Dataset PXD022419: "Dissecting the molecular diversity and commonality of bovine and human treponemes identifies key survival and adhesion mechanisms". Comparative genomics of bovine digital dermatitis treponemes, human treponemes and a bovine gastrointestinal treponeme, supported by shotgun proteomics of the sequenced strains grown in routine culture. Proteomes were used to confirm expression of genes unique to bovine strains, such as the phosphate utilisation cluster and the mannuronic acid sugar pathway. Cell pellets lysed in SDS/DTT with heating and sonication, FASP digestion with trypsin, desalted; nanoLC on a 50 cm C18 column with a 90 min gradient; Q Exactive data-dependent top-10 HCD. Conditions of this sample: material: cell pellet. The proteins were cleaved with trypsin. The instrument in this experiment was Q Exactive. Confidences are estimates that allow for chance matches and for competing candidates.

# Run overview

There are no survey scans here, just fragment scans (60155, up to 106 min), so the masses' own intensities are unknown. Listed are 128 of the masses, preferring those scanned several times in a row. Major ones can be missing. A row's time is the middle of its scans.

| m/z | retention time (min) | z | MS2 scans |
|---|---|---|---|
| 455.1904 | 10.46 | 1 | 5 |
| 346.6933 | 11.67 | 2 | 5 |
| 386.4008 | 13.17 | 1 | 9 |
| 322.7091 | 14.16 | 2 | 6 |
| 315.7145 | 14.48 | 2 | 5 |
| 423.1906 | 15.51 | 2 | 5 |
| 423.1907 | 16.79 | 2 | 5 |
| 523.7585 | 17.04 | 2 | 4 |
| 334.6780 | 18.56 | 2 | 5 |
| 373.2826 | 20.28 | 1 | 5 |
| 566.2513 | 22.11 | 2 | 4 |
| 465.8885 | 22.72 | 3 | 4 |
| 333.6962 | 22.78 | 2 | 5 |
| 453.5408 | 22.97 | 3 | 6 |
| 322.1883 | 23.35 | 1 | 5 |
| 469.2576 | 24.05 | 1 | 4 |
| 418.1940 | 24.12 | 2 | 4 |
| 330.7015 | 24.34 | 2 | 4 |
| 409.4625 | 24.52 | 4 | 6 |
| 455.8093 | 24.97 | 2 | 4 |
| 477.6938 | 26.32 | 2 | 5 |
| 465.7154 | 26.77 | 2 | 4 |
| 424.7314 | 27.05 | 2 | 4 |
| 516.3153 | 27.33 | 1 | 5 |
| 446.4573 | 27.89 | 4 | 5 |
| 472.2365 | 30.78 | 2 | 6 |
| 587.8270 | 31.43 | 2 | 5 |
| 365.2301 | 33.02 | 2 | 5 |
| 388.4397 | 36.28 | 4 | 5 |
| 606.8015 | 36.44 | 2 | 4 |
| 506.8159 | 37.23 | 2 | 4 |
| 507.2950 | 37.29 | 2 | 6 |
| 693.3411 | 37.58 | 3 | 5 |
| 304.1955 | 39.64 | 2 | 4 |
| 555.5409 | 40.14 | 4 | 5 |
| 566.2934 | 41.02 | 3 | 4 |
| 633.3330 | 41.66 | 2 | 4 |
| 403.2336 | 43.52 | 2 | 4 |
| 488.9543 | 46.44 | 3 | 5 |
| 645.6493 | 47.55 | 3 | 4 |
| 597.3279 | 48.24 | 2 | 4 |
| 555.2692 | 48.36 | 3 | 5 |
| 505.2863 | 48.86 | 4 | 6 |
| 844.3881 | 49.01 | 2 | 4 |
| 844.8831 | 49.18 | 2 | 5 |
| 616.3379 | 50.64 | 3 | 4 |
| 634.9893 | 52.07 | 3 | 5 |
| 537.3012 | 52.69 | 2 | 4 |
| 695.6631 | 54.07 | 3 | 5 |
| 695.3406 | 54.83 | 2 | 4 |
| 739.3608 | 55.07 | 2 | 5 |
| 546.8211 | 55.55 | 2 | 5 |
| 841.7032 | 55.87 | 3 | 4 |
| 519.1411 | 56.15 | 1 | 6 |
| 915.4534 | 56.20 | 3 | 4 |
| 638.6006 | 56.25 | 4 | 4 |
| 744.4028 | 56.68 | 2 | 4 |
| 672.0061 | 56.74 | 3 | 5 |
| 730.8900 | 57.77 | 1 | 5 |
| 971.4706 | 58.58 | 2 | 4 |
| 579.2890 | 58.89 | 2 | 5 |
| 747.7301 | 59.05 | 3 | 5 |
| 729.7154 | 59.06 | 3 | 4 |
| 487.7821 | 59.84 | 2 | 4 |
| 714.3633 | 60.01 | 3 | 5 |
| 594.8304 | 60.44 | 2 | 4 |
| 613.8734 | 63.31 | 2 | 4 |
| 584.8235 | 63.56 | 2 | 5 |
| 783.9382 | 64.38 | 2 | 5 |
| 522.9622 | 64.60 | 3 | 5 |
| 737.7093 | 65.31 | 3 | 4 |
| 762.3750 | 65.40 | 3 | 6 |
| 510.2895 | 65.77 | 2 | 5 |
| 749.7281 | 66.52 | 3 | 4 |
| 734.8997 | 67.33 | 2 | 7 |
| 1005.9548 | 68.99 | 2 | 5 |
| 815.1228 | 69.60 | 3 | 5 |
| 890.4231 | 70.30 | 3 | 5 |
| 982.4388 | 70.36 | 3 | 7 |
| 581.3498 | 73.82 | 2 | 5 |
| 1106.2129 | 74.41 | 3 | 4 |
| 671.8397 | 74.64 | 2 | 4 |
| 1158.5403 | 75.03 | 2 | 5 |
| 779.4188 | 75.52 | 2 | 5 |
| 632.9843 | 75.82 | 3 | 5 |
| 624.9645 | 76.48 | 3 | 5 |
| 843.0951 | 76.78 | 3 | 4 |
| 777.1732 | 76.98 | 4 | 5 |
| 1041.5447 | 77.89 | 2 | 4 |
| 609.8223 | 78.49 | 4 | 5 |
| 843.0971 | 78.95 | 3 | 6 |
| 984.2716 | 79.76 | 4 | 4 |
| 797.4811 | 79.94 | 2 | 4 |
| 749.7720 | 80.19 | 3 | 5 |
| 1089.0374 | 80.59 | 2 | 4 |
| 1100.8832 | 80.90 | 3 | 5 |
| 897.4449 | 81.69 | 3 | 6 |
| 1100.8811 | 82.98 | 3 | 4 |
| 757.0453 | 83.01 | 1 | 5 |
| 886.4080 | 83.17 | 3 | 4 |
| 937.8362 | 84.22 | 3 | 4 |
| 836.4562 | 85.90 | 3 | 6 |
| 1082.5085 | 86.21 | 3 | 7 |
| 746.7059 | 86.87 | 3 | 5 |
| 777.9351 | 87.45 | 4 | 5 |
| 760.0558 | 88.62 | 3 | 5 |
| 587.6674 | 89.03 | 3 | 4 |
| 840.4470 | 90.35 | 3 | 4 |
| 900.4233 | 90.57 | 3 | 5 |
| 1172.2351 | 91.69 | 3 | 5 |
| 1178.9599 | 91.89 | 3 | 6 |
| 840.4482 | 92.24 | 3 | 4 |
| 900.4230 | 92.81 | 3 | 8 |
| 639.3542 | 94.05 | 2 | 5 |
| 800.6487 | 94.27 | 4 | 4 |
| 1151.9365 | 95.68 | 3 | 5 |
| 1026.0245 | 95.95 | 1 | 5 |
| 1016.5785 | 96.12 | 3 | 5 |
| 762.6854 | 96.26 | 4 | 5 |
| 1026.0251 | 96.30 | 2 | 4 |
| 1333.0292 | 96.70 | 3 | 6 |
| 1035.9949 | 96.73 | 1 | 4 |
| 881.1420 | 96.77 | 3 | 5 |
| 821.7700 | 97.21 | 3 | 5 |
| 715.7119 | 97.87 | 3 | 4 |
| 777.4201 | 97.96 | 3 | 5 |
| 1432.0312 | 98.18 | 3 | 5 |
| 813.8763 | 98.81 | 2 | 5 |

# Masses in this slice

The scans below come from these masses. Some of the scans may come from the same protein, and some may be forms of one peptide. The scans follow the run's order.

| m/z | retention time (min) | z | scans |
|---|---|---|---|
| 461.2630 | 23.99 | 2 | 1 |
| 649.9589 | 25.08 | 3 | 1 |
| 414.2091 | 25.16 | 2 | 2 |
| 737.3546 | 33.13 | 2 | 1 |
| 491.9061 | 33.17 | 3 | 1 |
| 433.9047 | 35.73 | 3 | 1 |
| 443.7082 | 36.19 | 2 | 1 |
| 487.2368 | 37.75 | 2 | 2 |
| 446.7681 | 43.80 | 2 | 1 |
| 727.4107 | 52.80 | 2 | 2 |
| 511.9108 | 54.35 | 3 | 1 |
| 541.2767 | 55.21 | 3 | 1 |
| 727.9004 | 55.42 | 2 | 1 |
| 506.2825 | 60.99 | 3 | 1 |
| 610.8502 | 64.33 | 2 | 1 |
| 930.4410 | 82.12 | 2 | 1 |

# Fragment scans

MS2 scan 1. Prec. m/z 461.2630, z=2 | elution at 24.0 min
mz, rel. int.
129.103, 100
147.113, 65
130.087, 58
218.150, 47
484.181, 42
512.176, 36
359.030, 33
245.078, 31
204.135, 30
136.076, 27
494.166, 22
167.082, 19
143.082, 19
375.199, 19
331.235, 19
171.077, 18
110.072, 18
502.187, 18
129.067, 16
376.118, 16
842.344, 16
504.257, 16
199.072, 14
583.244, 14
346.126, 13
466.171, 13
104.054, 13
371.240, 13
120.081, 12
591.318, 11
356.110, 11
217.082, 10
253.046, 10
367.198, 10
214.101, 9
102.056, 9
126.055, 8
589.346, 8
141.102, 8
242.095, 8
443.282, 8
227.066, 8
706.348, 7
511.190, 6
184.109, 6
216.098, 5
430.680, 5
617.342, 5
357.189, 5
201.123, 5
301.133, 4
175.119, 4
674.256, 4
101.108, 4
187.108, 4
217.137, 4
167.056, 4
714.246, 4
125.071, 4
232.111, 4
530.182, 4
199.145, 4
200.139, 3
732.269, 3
Interpretation: RAEFLTGK
ID confidence: 0.95
Next best: none
Protein: Glycogen debranching protein GlgX (glgX, A0A0B7GWI8, Treponema phagedenis)
Interpreted peaks: K immonium at 101.11, E immonium at 102.06, F immonium at 120.08, y1-H2O+ at 129.10, y1-NH3+ at 130.09, y1+ at 147.11, y2-NH3+ at 187.11, y4-NH3++ at 201.12, y2+ at 204.14, b3+ at 357.19, b4+ at 504.26, a5+ at 589.35, b5+ at 617.34

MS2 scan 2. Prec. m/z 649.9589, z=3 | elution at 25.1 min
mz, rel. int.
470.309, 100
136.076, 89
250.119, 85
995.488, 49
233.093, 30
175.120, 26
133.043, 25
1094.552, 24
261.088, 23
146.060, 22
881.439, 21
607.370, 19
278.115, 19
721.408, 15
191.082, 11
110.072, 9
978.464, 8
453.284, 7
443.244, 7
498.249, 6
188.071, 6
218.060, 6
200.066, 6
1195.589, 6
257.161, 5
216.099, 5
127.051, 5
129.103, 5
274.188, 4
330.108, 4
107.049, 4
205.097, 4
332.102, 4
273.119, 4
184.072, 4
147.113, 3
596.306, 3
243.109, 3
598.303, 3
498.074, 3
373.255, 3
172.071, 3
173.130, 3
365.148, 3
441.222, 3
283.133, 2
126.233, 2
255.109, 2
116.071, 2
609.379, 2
Interpretation: NYSGC(cam)GNTVNC(cam)NHPVVR
ID confidence: 0.99
Next best: none
Protein: Glycogen debranching protein GlgX (glgX, A0A0B7GWI8, Treponema phagedenis)
Interpreted peaks: H immonium at 110.07, C(cam) immonium at 133.04, Y immonium at 136.08, GN internal at 172.07, y1+ at 175.12, NT internal at 216.10, GC(cam) internal at 218.06, a2+ at 250.12, GNT-H2O internal at 255.11, y2-NH3+ at 257.16, b2-NH3+ at 261.09, GNT internal at 273.12, y2+ at 274.19, b2+ at 278.12, C(cam)GN internal at 332.10, b3+ at 365.15, y3+ at 373.26, y7++ at 441.22, y4-NH3+ at 453.28, y4+ at 470.31, y8++ at 498.25, y10++ at 598.30, y5+ at 607.37, y6+ at 721.41, y7+ at 881.44, y8-NH3+ at 978.46, y8+ at 995.49, y9+ at 1094.55, y10+ at 1195.59

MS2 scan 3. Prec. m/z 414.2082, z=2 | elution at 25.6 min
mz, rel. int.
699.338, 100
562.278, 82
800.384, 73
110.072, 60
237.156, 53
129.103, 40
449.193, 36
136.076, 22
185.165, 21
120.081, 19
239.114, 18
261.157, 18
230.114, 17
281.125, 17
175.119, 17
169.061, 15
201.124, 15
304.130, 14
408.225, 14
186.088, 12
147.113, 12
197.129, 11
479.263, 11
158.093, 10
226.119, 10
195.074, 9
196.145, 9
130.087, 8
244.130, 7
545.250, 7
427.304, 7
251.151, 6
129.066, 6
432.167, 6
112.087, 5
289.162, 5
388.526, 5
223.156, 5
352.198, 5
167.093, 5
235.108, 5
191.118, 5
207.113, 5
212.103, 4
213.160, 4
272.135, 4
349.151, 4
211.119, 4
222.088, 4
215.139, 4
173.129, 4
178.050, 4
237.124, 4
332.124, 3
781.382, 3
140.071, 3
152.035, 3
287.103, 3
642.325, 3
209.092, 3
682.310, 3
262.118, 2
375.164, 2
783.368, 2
Interpretation: ANYAFNK
ID confidence: 0.99
Next best: none
Protein: Glycogen debranching protein GlgX (glgX, A0A0B7GWI8, Treponema phagedenis)
Interpreted peaks: F immonium at 120.08, y1-H2O+ at 129.10, y1-NH3+ at 130.09, Y immonium at 136.08, y1+ at 147.11, a2+ at 158.09, b2-NH3+ at 169.06, b2+ at 186.09, y2-NH3+ at 244.13, y2+ at 261.16, b3-NH3+ at 332.12, b3+ at 349.15, y3+ at 408.23, y4+ at 479.26, y5+ at 642.33
Probable second peptide in the scan: TQIVTHLC(cam)NR, 3+, precursor 414.55. Ions: y1+ at 175.12, b2+ at 230.11, y2+ at 289.16, y3+ at 449.19, y4+ at 562.28, y5+ at 699.34, y6+ at 800.38

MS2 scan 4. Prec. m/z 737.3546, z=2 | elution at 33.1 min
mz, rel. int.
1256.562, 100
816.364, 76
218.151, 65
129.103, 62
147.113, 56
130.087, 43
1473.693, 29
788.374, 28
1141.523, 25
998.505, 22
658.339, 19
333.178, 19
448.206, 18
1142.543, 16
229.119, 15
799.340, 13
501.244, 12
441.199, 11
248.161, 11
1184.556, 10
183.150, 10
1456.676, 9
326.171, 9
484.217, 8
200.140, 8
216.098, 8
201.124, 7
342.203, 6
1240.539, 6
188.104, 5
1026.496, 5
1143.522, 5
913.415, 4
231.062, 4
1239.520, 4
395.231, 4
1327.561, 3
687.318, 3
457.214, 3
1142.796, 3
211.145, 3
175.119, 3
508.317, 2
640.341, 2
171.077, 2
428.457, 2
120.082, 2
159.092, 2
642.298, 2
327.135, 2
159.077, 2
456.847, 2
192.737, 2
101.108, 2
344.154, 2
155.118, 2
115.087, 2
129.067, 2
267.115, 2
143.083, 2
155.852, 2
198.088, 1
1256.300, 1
Interpretation: NTERWEPIDDAK
ID confidence: 0.99
Next best: none
Protein: NAD nucleotidase (nadN, A0AAE6ISJ6, Treponema phagedenis)
Interpreted peaks: K immonium at 101.11, y1-H2O+ at 129.10, y1-NH3+ at 130.09, y1+ at 147.11, W immonium at 159.09, PI-CO internal at 183.15, a2+ at 188.10, b2-H2O+ at 198.09, y2-H2O+ at 200.14, y2-NH3+ at 201.12, PI internal at 211.15, b2+ at 216.10, y2+ at 218.15, ID internal at 229.12, DD internal at 231.06, PID internal at 326.17, b3-H2O+ at 327.14, y3+ at 333.18, PIDD internal at 441.20, y4+ at 448.21, b7++ at 457.21, b4-NH3+ at 484.22, b4+ at 501.24, y6-H2O+ at 640.34, y6+ at 658.34, b5+ at 687.32, a6+ at 788.37, b6-NH3+ at 799.34, b6+ at 816.36, b7+ at 913.42, a8+ at 998.51, b8+ at 1026.50, b9+ at 1141.52, b10-NH3+ at 1239.52, b10+ at 1256.56, p+ at 1473.69

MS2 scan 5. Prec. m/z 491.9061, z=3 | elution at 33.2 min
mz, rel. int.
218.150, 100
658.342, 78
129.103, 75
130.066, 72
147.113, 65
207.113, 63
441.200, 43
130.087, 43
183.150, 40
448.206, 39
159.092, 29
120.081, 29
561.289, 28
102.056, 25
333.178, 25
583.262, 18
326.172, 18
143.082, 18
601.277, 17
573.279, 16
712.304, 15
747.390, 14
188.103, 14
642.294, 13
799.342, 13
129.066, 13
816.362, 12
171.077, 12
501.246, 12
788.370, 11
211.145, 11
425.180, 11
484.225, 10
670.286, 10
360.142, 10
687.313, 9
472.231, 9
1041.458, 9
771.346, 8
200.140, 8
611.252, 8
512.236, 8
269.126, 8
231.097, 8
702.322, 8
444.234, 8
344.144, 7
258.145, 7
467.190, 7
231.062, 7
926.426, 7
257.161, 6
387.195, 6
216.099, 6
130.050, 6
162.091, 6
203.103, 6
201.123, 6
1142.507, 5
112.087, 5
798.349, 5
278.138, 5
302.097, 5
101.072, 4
The same neutral mass as scan 4, at another charge and at about the same time. Shared peaks include scan 4's b2+, b4+, b6+, y1+, y2+, y3+, y4+ and y6+.
Interpretation: NTERWEPIDDAK
ID confidence: 0.99
Next best: none
Protein: NAD nucleotidase (nadN, A0AAE6ISJ6, Treponema phagedenis)
Interpreted peaks: E immonium at 102.06, R-NH3 immonium at 112.09, y1-H2O+ at 129.10, y1-NH3+ at 130.09, y1+ at 147.11, W immonium at 159.09, PI-CO internal at 183.15, a2+ at 188.10, y2-H2O+ at 200.14, y2-NH3+ at 201.12, TE-CO internal at 203.10, PI internal at 211.15, b2+ at 216.10, y2+ at 218.15, DD internal at 231.06, TE internal at 231.10, DDA internal at 302.10, PID internal at 326.17, y3+ at 333.18, IDD internal at 344.14, PIDD internal at 441.20, y4+ at 448.21, ERW internal at 472.23, b4+ at 501.25, PIDDA internal at 512.24, y5+ at 561.29, TERW internal at 573.28, ERWE internal at 601.28, y6+ at 658.34, a6+ at 788.37, b6-H2O+ at 798.35, b6-NH3+ at 799.34, b6+ at 816.36

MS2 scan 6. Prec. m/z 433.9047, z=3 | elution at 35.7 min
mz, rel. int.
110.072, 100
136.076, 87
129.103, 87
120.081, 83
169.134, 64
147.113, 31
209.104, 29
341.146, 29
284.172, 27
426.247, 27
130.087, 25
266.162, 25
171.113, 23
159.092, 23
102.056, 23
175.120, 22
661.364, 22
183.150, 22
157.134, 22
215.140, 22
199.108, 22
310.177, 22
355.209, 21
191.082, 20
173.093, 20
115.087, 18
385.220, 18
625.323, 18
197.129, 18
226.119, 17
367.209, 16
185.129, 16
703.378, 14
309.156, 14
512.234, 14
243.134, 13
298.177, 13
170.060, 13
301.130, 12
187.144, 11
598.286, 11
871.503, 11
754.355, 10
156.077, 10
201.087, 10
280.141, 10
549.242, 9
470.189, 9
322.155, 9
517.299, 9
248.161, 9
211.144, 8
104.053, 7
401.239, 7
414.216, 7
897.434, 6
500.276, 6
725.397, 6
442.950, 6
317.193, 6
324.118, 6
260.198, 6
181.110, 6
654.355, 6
Interpretation: IAEDPILYHTK
ID confidence: 0.99
Next best: none
Protein: Glycogen debranching protein GlgX (glgX, A0A0B7GWI8, Treponema phagedenis)
Interpreted peaks: E immonium at 102.06, H immonium at 110.07, y1-H2O+ at 129.10, y1-NH3+ at 130.09, Y immonium at 136.08, y1+ at 147.11, a2+ at 157.13, b2+ at 185.13, y2+ at 248.16, y3-H2O+ at 367.21, y3+ at 385.22, LYH internal at 414.22, y5+ at 661.36, PILYHT internal at 725.40, y7+ at 871.50

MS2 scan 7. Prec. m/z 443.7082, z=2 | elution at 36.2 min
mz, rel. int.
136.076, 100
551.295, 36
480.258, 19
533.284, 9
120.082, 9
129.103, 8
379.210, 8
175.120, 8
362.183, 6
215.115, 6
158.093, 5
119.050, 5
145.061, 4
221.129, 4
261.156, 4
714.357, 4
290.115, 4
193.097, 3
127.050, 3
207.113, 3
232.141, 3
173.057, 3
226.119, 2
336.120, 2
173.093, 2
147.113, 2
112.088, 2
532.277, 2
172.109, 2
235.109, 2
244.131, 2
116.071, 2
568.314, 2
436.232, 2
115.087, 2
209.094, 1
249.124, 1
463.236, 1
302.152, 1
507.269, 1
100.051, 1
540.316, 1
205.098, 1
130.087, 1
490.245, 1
Interpretation: DGYATFGR
ID confidence: 0.99
Next best: none
Protein: NAD nucleotidase (nadN, A0AAE6ISJ6, Treponema phagedenis)
Interpreted peaks: R-NH3 immonium at 112.09, F immonium at 120.08, Y immonium at 136.08, a2+ at 145.06, y1-NH3+ at 158.09, b2+ at 173.06, AT internal at 173.09, y1+ at 175.12, FG internal at 205.10, YA-CO internal at 207.11, y2-NH3+ at 215.12, TF-CO internal at 221.13, y2+ at 232.14, YA internal at 235.11, TF internal at 249.12, b3+ at 336.12, y3-NH3+ at 362.18, y3+ at 379.21, y4-NH3+ at 463.24, y4+ at 480.26, y5-H2O+ at 533.28, y5+ at 551.30, y6+ at 714.36

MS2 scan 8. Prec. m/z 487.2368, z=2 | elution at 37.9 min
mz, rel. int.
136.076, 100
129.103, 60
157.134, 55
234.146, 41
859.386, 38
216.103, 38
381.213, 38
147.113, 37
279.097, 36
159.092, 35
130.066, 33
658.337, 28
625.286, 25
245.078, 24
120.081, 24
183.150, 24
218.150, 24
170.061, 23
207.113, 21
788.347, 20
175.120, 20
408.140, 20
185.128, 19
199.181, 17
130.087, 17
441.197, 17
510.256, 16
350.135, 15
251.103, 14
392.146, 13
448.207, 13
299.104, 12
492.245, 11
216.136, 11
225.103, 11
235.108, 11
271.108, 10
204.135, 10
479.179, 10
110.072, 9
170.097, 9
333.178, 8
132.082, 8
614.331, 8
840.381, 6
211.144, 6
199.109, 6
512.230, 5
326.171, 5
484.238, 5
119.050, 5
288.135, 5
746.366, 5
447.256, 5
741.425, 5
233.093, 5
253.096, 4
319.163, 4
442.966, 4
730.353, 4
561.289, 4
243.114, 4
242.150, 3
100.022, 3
Compared with scan 4, the neutral mass is about 500.24 Da lighter. Recurring here: that scan's y1+, y2+, y3+, y4+ and y6+.
Interpretation: WEPIDDAK
ID confidence: 0.98
Next best: none
Protein: NAD nucleotidase (nadN, A0AAE6ISJ6, Treponema phagedenis)
Interpreted peaks: y1-H2O+ at 129.10, y1-NH3+ at 130.09, y1+ at 147.11, W immonium at 159.09, y2+ at 218.15, a2+ at 288.14, y3+ at 333.18, y4+ at 448.21, y5+ at 561.29, y6+ at 658.34
Probable second peptide in the scan: IAYDEFSK, 2+, precursor 486.74. Ions: b2+ at 185.13, y2+ at 234.15, y3+ at 381.21, y4+ at 510.26, y5+ at 625.29, y6+ at 788.35, y7+ at 859.39

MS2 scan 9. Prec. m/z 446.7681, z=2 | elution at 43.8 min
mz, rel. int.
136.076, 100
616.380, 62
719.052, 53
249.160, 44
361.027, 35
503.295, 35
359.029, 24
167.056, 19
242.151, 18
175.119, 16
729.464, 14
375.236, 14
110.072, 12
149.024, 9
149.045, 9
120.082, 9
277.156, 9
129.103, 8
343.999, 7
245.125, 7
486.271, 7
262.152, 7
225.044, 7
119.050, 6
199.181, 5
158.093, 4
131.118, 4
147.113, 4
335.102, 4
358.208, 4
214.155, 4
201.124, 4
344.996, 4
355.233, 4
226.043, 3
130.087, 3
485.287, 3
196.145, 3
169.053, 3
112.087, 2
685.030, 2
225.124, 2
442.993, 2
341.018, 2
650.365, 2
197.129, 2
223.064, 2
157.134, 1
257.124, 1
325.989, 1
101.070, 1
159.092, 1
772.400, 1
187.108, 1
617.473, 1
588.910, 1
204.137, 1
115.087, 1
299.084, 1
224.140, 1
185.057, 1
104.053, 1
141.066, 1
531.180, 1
Interpretation: YLIQISR
ID confidence: 0.99
Next best: none
Protein: Na/Pi cotransporter family protein (FUT82_07200, A0AAE6M8L8, Treponema phagedenis)
Interpreted peaks: Q immonium at 101.07, R-NH3 immonium at 112.09, Y immonium at 136.08, y1-NH3+ at 158.09, y1+ at 175.12, IS internal at 201.12, IQ-CO internal at 214.16, IQ internal at 242.15, y2-NH3+ at 245.13, a2+ at 249.16, y2+ at 262.15, b2+ at 277.16, LIQ internal at 355.23, y3-NH3+ at 358.21, y3+ at 375.24, y4-H2O+ at 485.29, y4-NH3+ at 486.27, y4+ at 503.30, y5+ at 616.38, y6+ at 729.46

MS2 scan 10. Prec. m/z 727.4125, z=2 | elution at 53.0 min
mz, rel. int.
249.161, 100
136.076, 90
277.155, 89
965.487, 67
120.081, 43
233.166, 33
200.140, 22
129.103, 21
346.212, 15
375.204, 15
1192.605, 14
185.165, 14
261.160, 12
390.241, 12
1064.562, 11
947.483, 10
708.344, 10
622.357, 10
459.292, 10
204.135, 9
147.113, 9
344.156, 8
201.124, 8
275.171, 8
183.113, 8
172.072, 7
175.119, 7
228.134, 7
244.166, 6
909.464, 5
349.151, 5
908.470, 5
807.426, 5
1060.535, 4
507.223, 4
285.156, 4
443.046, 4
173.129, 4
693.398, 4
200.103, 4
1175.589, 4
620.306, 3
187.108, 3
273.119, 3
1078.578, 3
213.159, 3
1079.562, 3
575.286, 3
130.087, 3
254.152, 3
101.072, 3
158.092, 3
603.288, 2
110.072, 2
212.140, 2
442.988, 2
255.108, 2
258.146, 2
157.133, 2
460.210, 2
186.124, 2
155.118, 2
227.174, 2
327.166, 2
Interpretation: IYLVGTNAYIAAGK
ID confidence: 0.99
Next best: none
Protein: NAD nucleotidase (nadN, A0AAE6ISJ6, Treponema phagedenis)
Interpreted peaks: y1-H2O+ at 129.10, y1-NH3+ at 130.09, Y immonium at 136.08, y1+ at 147.11, LV-CO internal at 185.17, y2-H2O+ at 186.12, y2-NH3+ at 187.11, AAG internal at 200.10, y2+ at 204.14, LV internal at 213.16, a2+ at 249.16, GTN-H2O internal at 255.11, y3-NH3+ at 258.15, GTN internal at 273.12, y3+ at 275.17, b2+ at 277.16, GTNA internal at 344.16, y4+ at 346.21, NAY internal at 349.15, b3+ at 390.24, y5+ at 459.29, y6+ at 622.36, y7+ at 693.40, y8+ at 807.43, y9+ at 908.47, y10-H2O+ at 947.48, y10+ at 965.49, y11+ at 1064.56

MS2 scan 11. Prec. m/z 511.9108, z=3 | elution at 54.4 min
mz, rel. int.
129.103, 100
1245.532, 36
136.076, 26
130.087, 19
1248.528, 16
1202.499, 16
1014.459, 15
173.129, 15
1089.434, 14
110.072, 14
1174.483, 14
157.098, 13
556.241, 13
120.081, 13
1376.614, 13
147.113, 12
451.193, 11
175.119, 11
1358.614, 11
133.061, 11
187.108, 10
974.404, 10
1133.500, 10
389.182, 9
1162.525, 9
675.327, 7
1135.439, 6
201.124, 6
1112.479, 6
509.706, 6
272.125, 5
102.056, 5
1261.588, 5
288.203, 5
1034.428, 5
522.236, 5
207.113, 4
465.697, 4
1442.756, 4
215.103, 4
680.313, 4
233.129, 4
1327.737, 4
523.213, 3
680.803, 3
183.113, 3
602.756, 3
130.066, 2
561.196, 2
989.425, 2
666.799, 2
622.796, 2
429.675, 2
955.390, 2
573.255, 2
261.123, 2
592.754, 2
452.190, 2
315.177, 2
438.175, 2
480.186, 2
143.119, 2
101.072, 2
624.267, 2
Interpretation: unassigned

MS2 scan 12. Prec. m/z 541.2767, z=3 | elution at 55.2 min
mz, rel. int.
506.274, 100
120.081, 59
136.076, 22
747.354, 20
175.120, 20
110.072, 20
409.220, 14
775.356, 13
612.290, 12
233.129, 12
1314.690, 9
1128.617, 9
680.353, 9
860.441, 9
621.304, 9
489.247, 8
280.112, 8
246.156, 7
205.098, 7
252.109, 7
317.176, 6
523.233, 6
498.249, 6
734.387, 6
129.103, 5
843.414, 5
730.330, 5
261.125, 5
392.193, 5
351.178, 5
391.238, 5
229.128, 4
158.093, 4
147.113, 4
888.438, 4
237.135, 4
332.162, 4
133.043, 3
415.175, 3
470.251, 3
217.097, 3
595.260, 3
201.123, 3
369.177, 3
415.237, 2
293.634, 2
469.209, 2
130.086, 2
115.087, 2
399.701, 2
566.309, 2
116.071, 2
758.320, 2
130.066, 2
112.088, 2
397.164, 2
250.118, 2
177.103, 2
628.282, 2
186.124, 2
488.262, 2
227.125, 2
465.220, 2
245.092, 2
Interpretation: FNVHNYLLDPYAR
ID confidence: 0.99
Next best: none
Protein: Glycogen debranching protein GlgX (glgX, A0A0B7GWI8, Treponema phagedenis)
Interpreted peaks: H immonium at 110.07, R-NH3 immonium at 112.09, F immonium at 120.08, Y immonium at 136.08, y1-NH3+ at 158.09, y1+ at 175.12, y2-NH3+ at 229.13, PY-CO internal at 233.13, VH internal at 237.14, b2-NH3+ at 245.09, y2+ at 246.16, HN internal at 252.11, PY internal at 261.13, PYA internal at 332.16, NVH internal at 351.18, y3-NH3+ at 392.19, y3+ at 409.22, HNY internal at 415.18, y7-H2O++ at 415.24, NVHN internal at 465.22, a4+ at 470.25, y4-H2O+ at 488.26, y4-NH3+ at 489.25, b4+ at 498.25, y4+ at 506.27, b5-NH3+ at 595.26, b5+ at 612.29, y5+ at 621.30, y6+ at 734.39, b6+ at 775.36, a7+ at 860.44, b7+ at 888.44

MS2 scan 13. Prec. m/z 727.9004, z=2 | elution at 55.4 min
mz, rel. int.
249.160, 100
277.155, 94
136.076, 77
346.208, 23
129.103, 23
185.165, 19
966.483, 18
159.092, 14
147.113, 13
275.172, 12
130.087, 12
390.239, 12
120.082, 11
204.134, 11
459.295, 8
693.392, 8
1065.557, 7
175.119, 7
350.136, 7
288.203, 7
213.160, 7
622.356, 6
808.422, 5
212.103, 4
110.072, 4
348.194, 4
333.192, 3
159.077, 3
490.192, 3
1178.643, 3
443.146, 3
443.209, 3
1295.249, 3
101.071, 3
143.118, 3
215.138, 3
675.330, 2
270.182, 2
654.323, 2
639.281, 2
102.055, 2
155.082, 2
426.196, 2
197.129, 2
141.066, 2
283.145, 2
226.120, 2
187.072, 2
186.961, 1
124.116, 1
Compared with scan 10, this peptide measures about 0.98 Da heavier. The peaks in common include that scan's b3+, y1+, y2+, y3+, y4+, y5+, y6+ and y7+. Shifted by that mass: that scan's y10+ to 966.48, y11+ to 1065.56.
Interpretation: IYLVGTN(deam)AYIAAGK
ID confidence: 0.99
Next best: none
Protein: NAD nucleotidase (nadN, A0AAE6ISJ6, Treponema phagedenis)
Interpreted peaks: y1-H2O+ at 129.10, y1-NH3+ at 130.09, Y immonium at 136.08, GT-H2O internal at 141.07, y1+ at 147.11, GT internal at 159.08, LV-CO internal at 185.17, N(deam)A internal at 187.07, y2+ at 204.13, LV internal at 213.16, a2+ at 249.16, LVG internal at 270.18, y3+ at 275.17, b2+ at 277.16, y4+ at 346.21, AYI internal at 348.19, N(deam)AY internal at 350.14, b3+ at 390.24, y5+ at 459.30, y6+ at 622.36, y7+ at 693.39, y8+ at 808.42, y10+ at 966.48, y11+ at 1065.56, y12+ at 1178.64

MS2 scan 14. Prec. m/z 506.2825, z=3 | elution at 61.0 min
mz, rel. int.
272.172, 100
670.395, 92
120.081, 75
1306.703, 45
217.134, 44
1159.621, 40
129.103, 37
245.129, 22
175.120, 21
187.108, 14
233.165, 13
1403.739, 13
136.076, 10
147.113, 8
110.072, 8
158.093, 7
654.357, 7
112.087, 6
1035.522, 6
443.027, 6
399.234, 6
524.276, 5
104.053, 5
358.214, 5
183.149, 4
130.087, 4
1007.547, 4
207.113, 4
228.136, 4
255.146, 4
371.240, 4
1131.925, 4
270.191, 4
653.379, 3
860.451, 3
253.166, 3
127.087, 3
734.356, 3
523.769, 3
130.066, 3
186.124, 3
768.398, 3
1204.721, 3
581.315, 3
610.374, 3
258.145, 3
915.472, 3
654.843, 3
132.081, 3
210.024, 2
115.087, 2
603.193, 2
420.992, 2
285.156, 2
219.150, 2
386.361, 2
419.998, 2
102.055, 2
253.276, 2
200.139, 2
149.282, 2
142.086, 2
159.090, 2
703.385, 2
Interpretation: IPFINFDIREPR
ID confidence: 0.99
Next best: none
Protein: Flagellar biosynthetic protein FliP (fliP, A0A0B7H260, Treponema phagedenis)
Interpreted peaks: E immonium at 102.06, R-NH3 immonium at 112.09, F immonium at 120.08, y1-NH3+ at 158.09, y1+ at 175.12, a2+ at 183.15, IN-CO internal at 200.14, PF-CO internal at 217.13, IN internal at 228.14, PF internal at 245.13, y2-NH3+ at 255.15, IR internal at 270.19, y2+ at 272.17, b3+ at 358.21, IRE internal at 399.23, y8++ at 523.77, y5-NH3+ at 653.38, y5+ at 670.40, PFINFD internal at 734.36, y6-NH3+ at 768.40, y7-NH3+ at 915.47, y9+ at 1159.62, y10+ at 1306.70, y11+ at 1403.74

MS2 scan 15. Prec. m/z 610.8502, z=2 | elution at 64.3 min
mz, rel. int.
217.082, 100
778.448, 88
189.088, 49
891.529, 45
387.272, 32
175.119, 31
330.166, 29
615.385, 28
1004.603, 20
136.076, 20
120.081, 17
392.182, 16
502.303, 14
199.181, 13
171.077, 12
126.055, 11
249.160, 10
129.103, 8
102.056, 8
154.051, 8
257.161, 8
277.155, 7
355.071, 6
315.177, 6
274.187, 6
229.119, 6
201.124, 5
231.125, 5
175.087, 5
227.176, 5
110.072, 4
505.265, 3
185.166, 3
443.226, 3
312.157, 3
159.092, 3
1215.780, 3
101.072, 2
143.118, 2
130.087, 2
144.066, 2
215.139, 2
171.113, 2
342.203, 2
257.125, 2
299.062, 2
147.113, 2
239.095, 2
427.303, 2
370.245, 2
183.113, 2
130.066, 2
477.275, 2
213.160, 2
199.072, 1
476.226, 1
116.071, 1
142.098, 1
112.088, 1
Interpretation: SELLYLDIVR
ID confidence: 0.98
Next best: none
Protein: Na/Pi cotransporter family protein (FUT82_07200, A0AAE6M8L8, Treponema phagedenis)
Interpreted peaks: E immonium at 102.06, R-NH3 immonium at 112.09, Y immonium at 136.08, y1+ at 175.12, IV-CO internal at 185.17, a2+ at 189.09, b2-H2O+ at 199.07, LL-CO internal at 199.18, LD-CO internal at 201.12, IV internal at 213.16, b2+ at 217.08, LL internal at 227.18, LD internal at 229.12, LY-CO internal at 249.16, y2-NH3+ at 257.16, y2+ at 274.19, LY internal at 277.16, b3-H2O+ at 312.16, b3+ at 330.17, LDI internal at 342.20, y3-NH3+ at 370.25, y3+ at 387.27, YLD internal at 392.18, y4+ at 502.30, LYLD internal at 505.27, y5+ at 615.39, y6+ at 778.45, y7+ at 891.53

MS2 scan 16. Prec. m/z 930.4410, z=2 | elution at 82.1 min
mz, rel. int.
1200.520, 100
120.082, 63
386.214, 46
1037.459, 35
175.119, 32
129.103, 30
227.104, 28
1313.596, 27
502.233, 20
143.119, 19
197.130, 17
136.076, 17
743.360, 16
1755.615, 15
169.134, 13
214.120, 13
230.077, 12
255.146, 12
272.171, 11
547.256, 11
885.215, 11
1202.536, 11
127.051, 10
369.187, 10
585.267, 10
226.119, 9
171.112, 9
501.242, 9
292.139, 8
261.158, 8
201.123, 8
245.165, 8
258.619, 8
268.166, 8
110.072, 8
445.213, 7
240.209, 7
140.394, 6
Interpretation: GLDNFIYYMLEDNPR
ID confidence: 0.99
Next best: none
Protein: Glycogen debranching protein GlgX (glgX, A0A0B7GWI8, Treponema phagedenis)
Interpreted peaks: F immonium at 120.08, Y immonium at 136.08, a2+ at 143.12, b2+ at 171.11, y1+ at 175.12, DN internal at 230.08, y2-NH3+ at 255.15, FI internal at 261.16, y2+ at 272.17, y3-NH3+ at 369.19, y3+ at 386.21, y4+ at 501.24, b5+ at 547.26, y6+ at 743.36, y8+ at 1037.46, y9+ at 1200.52, y10+ at 1313.60

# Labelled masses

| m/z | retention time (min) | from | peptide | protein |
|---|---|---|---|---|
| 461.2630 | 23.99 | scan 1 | RAEFLTGK | glgX |
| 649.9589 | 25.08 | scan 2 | NYSGC(cam)GNTVNC(cam)NHPVVR | glgX |
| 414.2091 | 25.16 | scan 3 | ANYAFNK | glgX |
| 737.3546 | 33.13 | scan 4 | NTERWEPIDDAK | nadN |
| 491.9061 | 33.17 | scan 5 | NTERWEPIDDAK | nadN |
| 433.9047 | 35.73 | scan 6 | IAEDPILYHTK | glgX |
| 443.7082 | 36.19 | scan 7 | DGYATFGR | nadN |
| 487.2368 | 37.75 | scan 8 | WEPIDDAK | nadN |
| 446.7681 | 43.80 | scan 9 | YLIQISR | Na/Pi cotransporter family protein (A0AAE6M8L8) |
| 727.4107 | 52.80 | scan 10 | IYLVGTNAYIAAGK | nadN |
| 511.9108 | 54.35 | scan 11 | no label | - |
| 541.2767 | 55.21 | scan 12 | FNVHNYLLDPYAR | glgX |
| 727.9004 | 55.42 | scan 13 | IYLVGTN(deam)AYIAAGK | nadN |
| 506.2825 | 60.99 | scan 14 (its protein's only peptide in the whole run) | IPFINFDIREPR | fliP (rests on one peptide) |
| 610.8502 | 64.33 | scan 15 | SELLYLDIVR | Na/Pi cotransporter family protein (A0AAE6M8L8) |
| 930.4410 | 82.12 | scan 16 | GLDNFIYYMLEDNPR | glgX |

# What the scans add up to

- Scans 1, 2, 3, 6, 12 and 16: 6 peptides of Glycogen debranching protein GlgX (glgX, A0A0B7GWI8, Treponema phagedenis). These scans cover residues 94-106, 250-256, 302-316, 320-336, 381-391 and 592-599 of its 714 residues.
- Scans 4, 5, 7, 8, 10 and 13: 4 peptides of NAD nucleotidase (nadN, A0AAE6ISJ6, Treponema phagedenis). These scans cover residues 518-551 of its 595 residues.
- Scans 9 and 15: 2 peptides of Na/Pi cotransporter family protein (FUT82_07200, A0AAE6M8L8, Treponema phagedenis). These scans cover residues 405-411 and 524-533 of its 553 residues.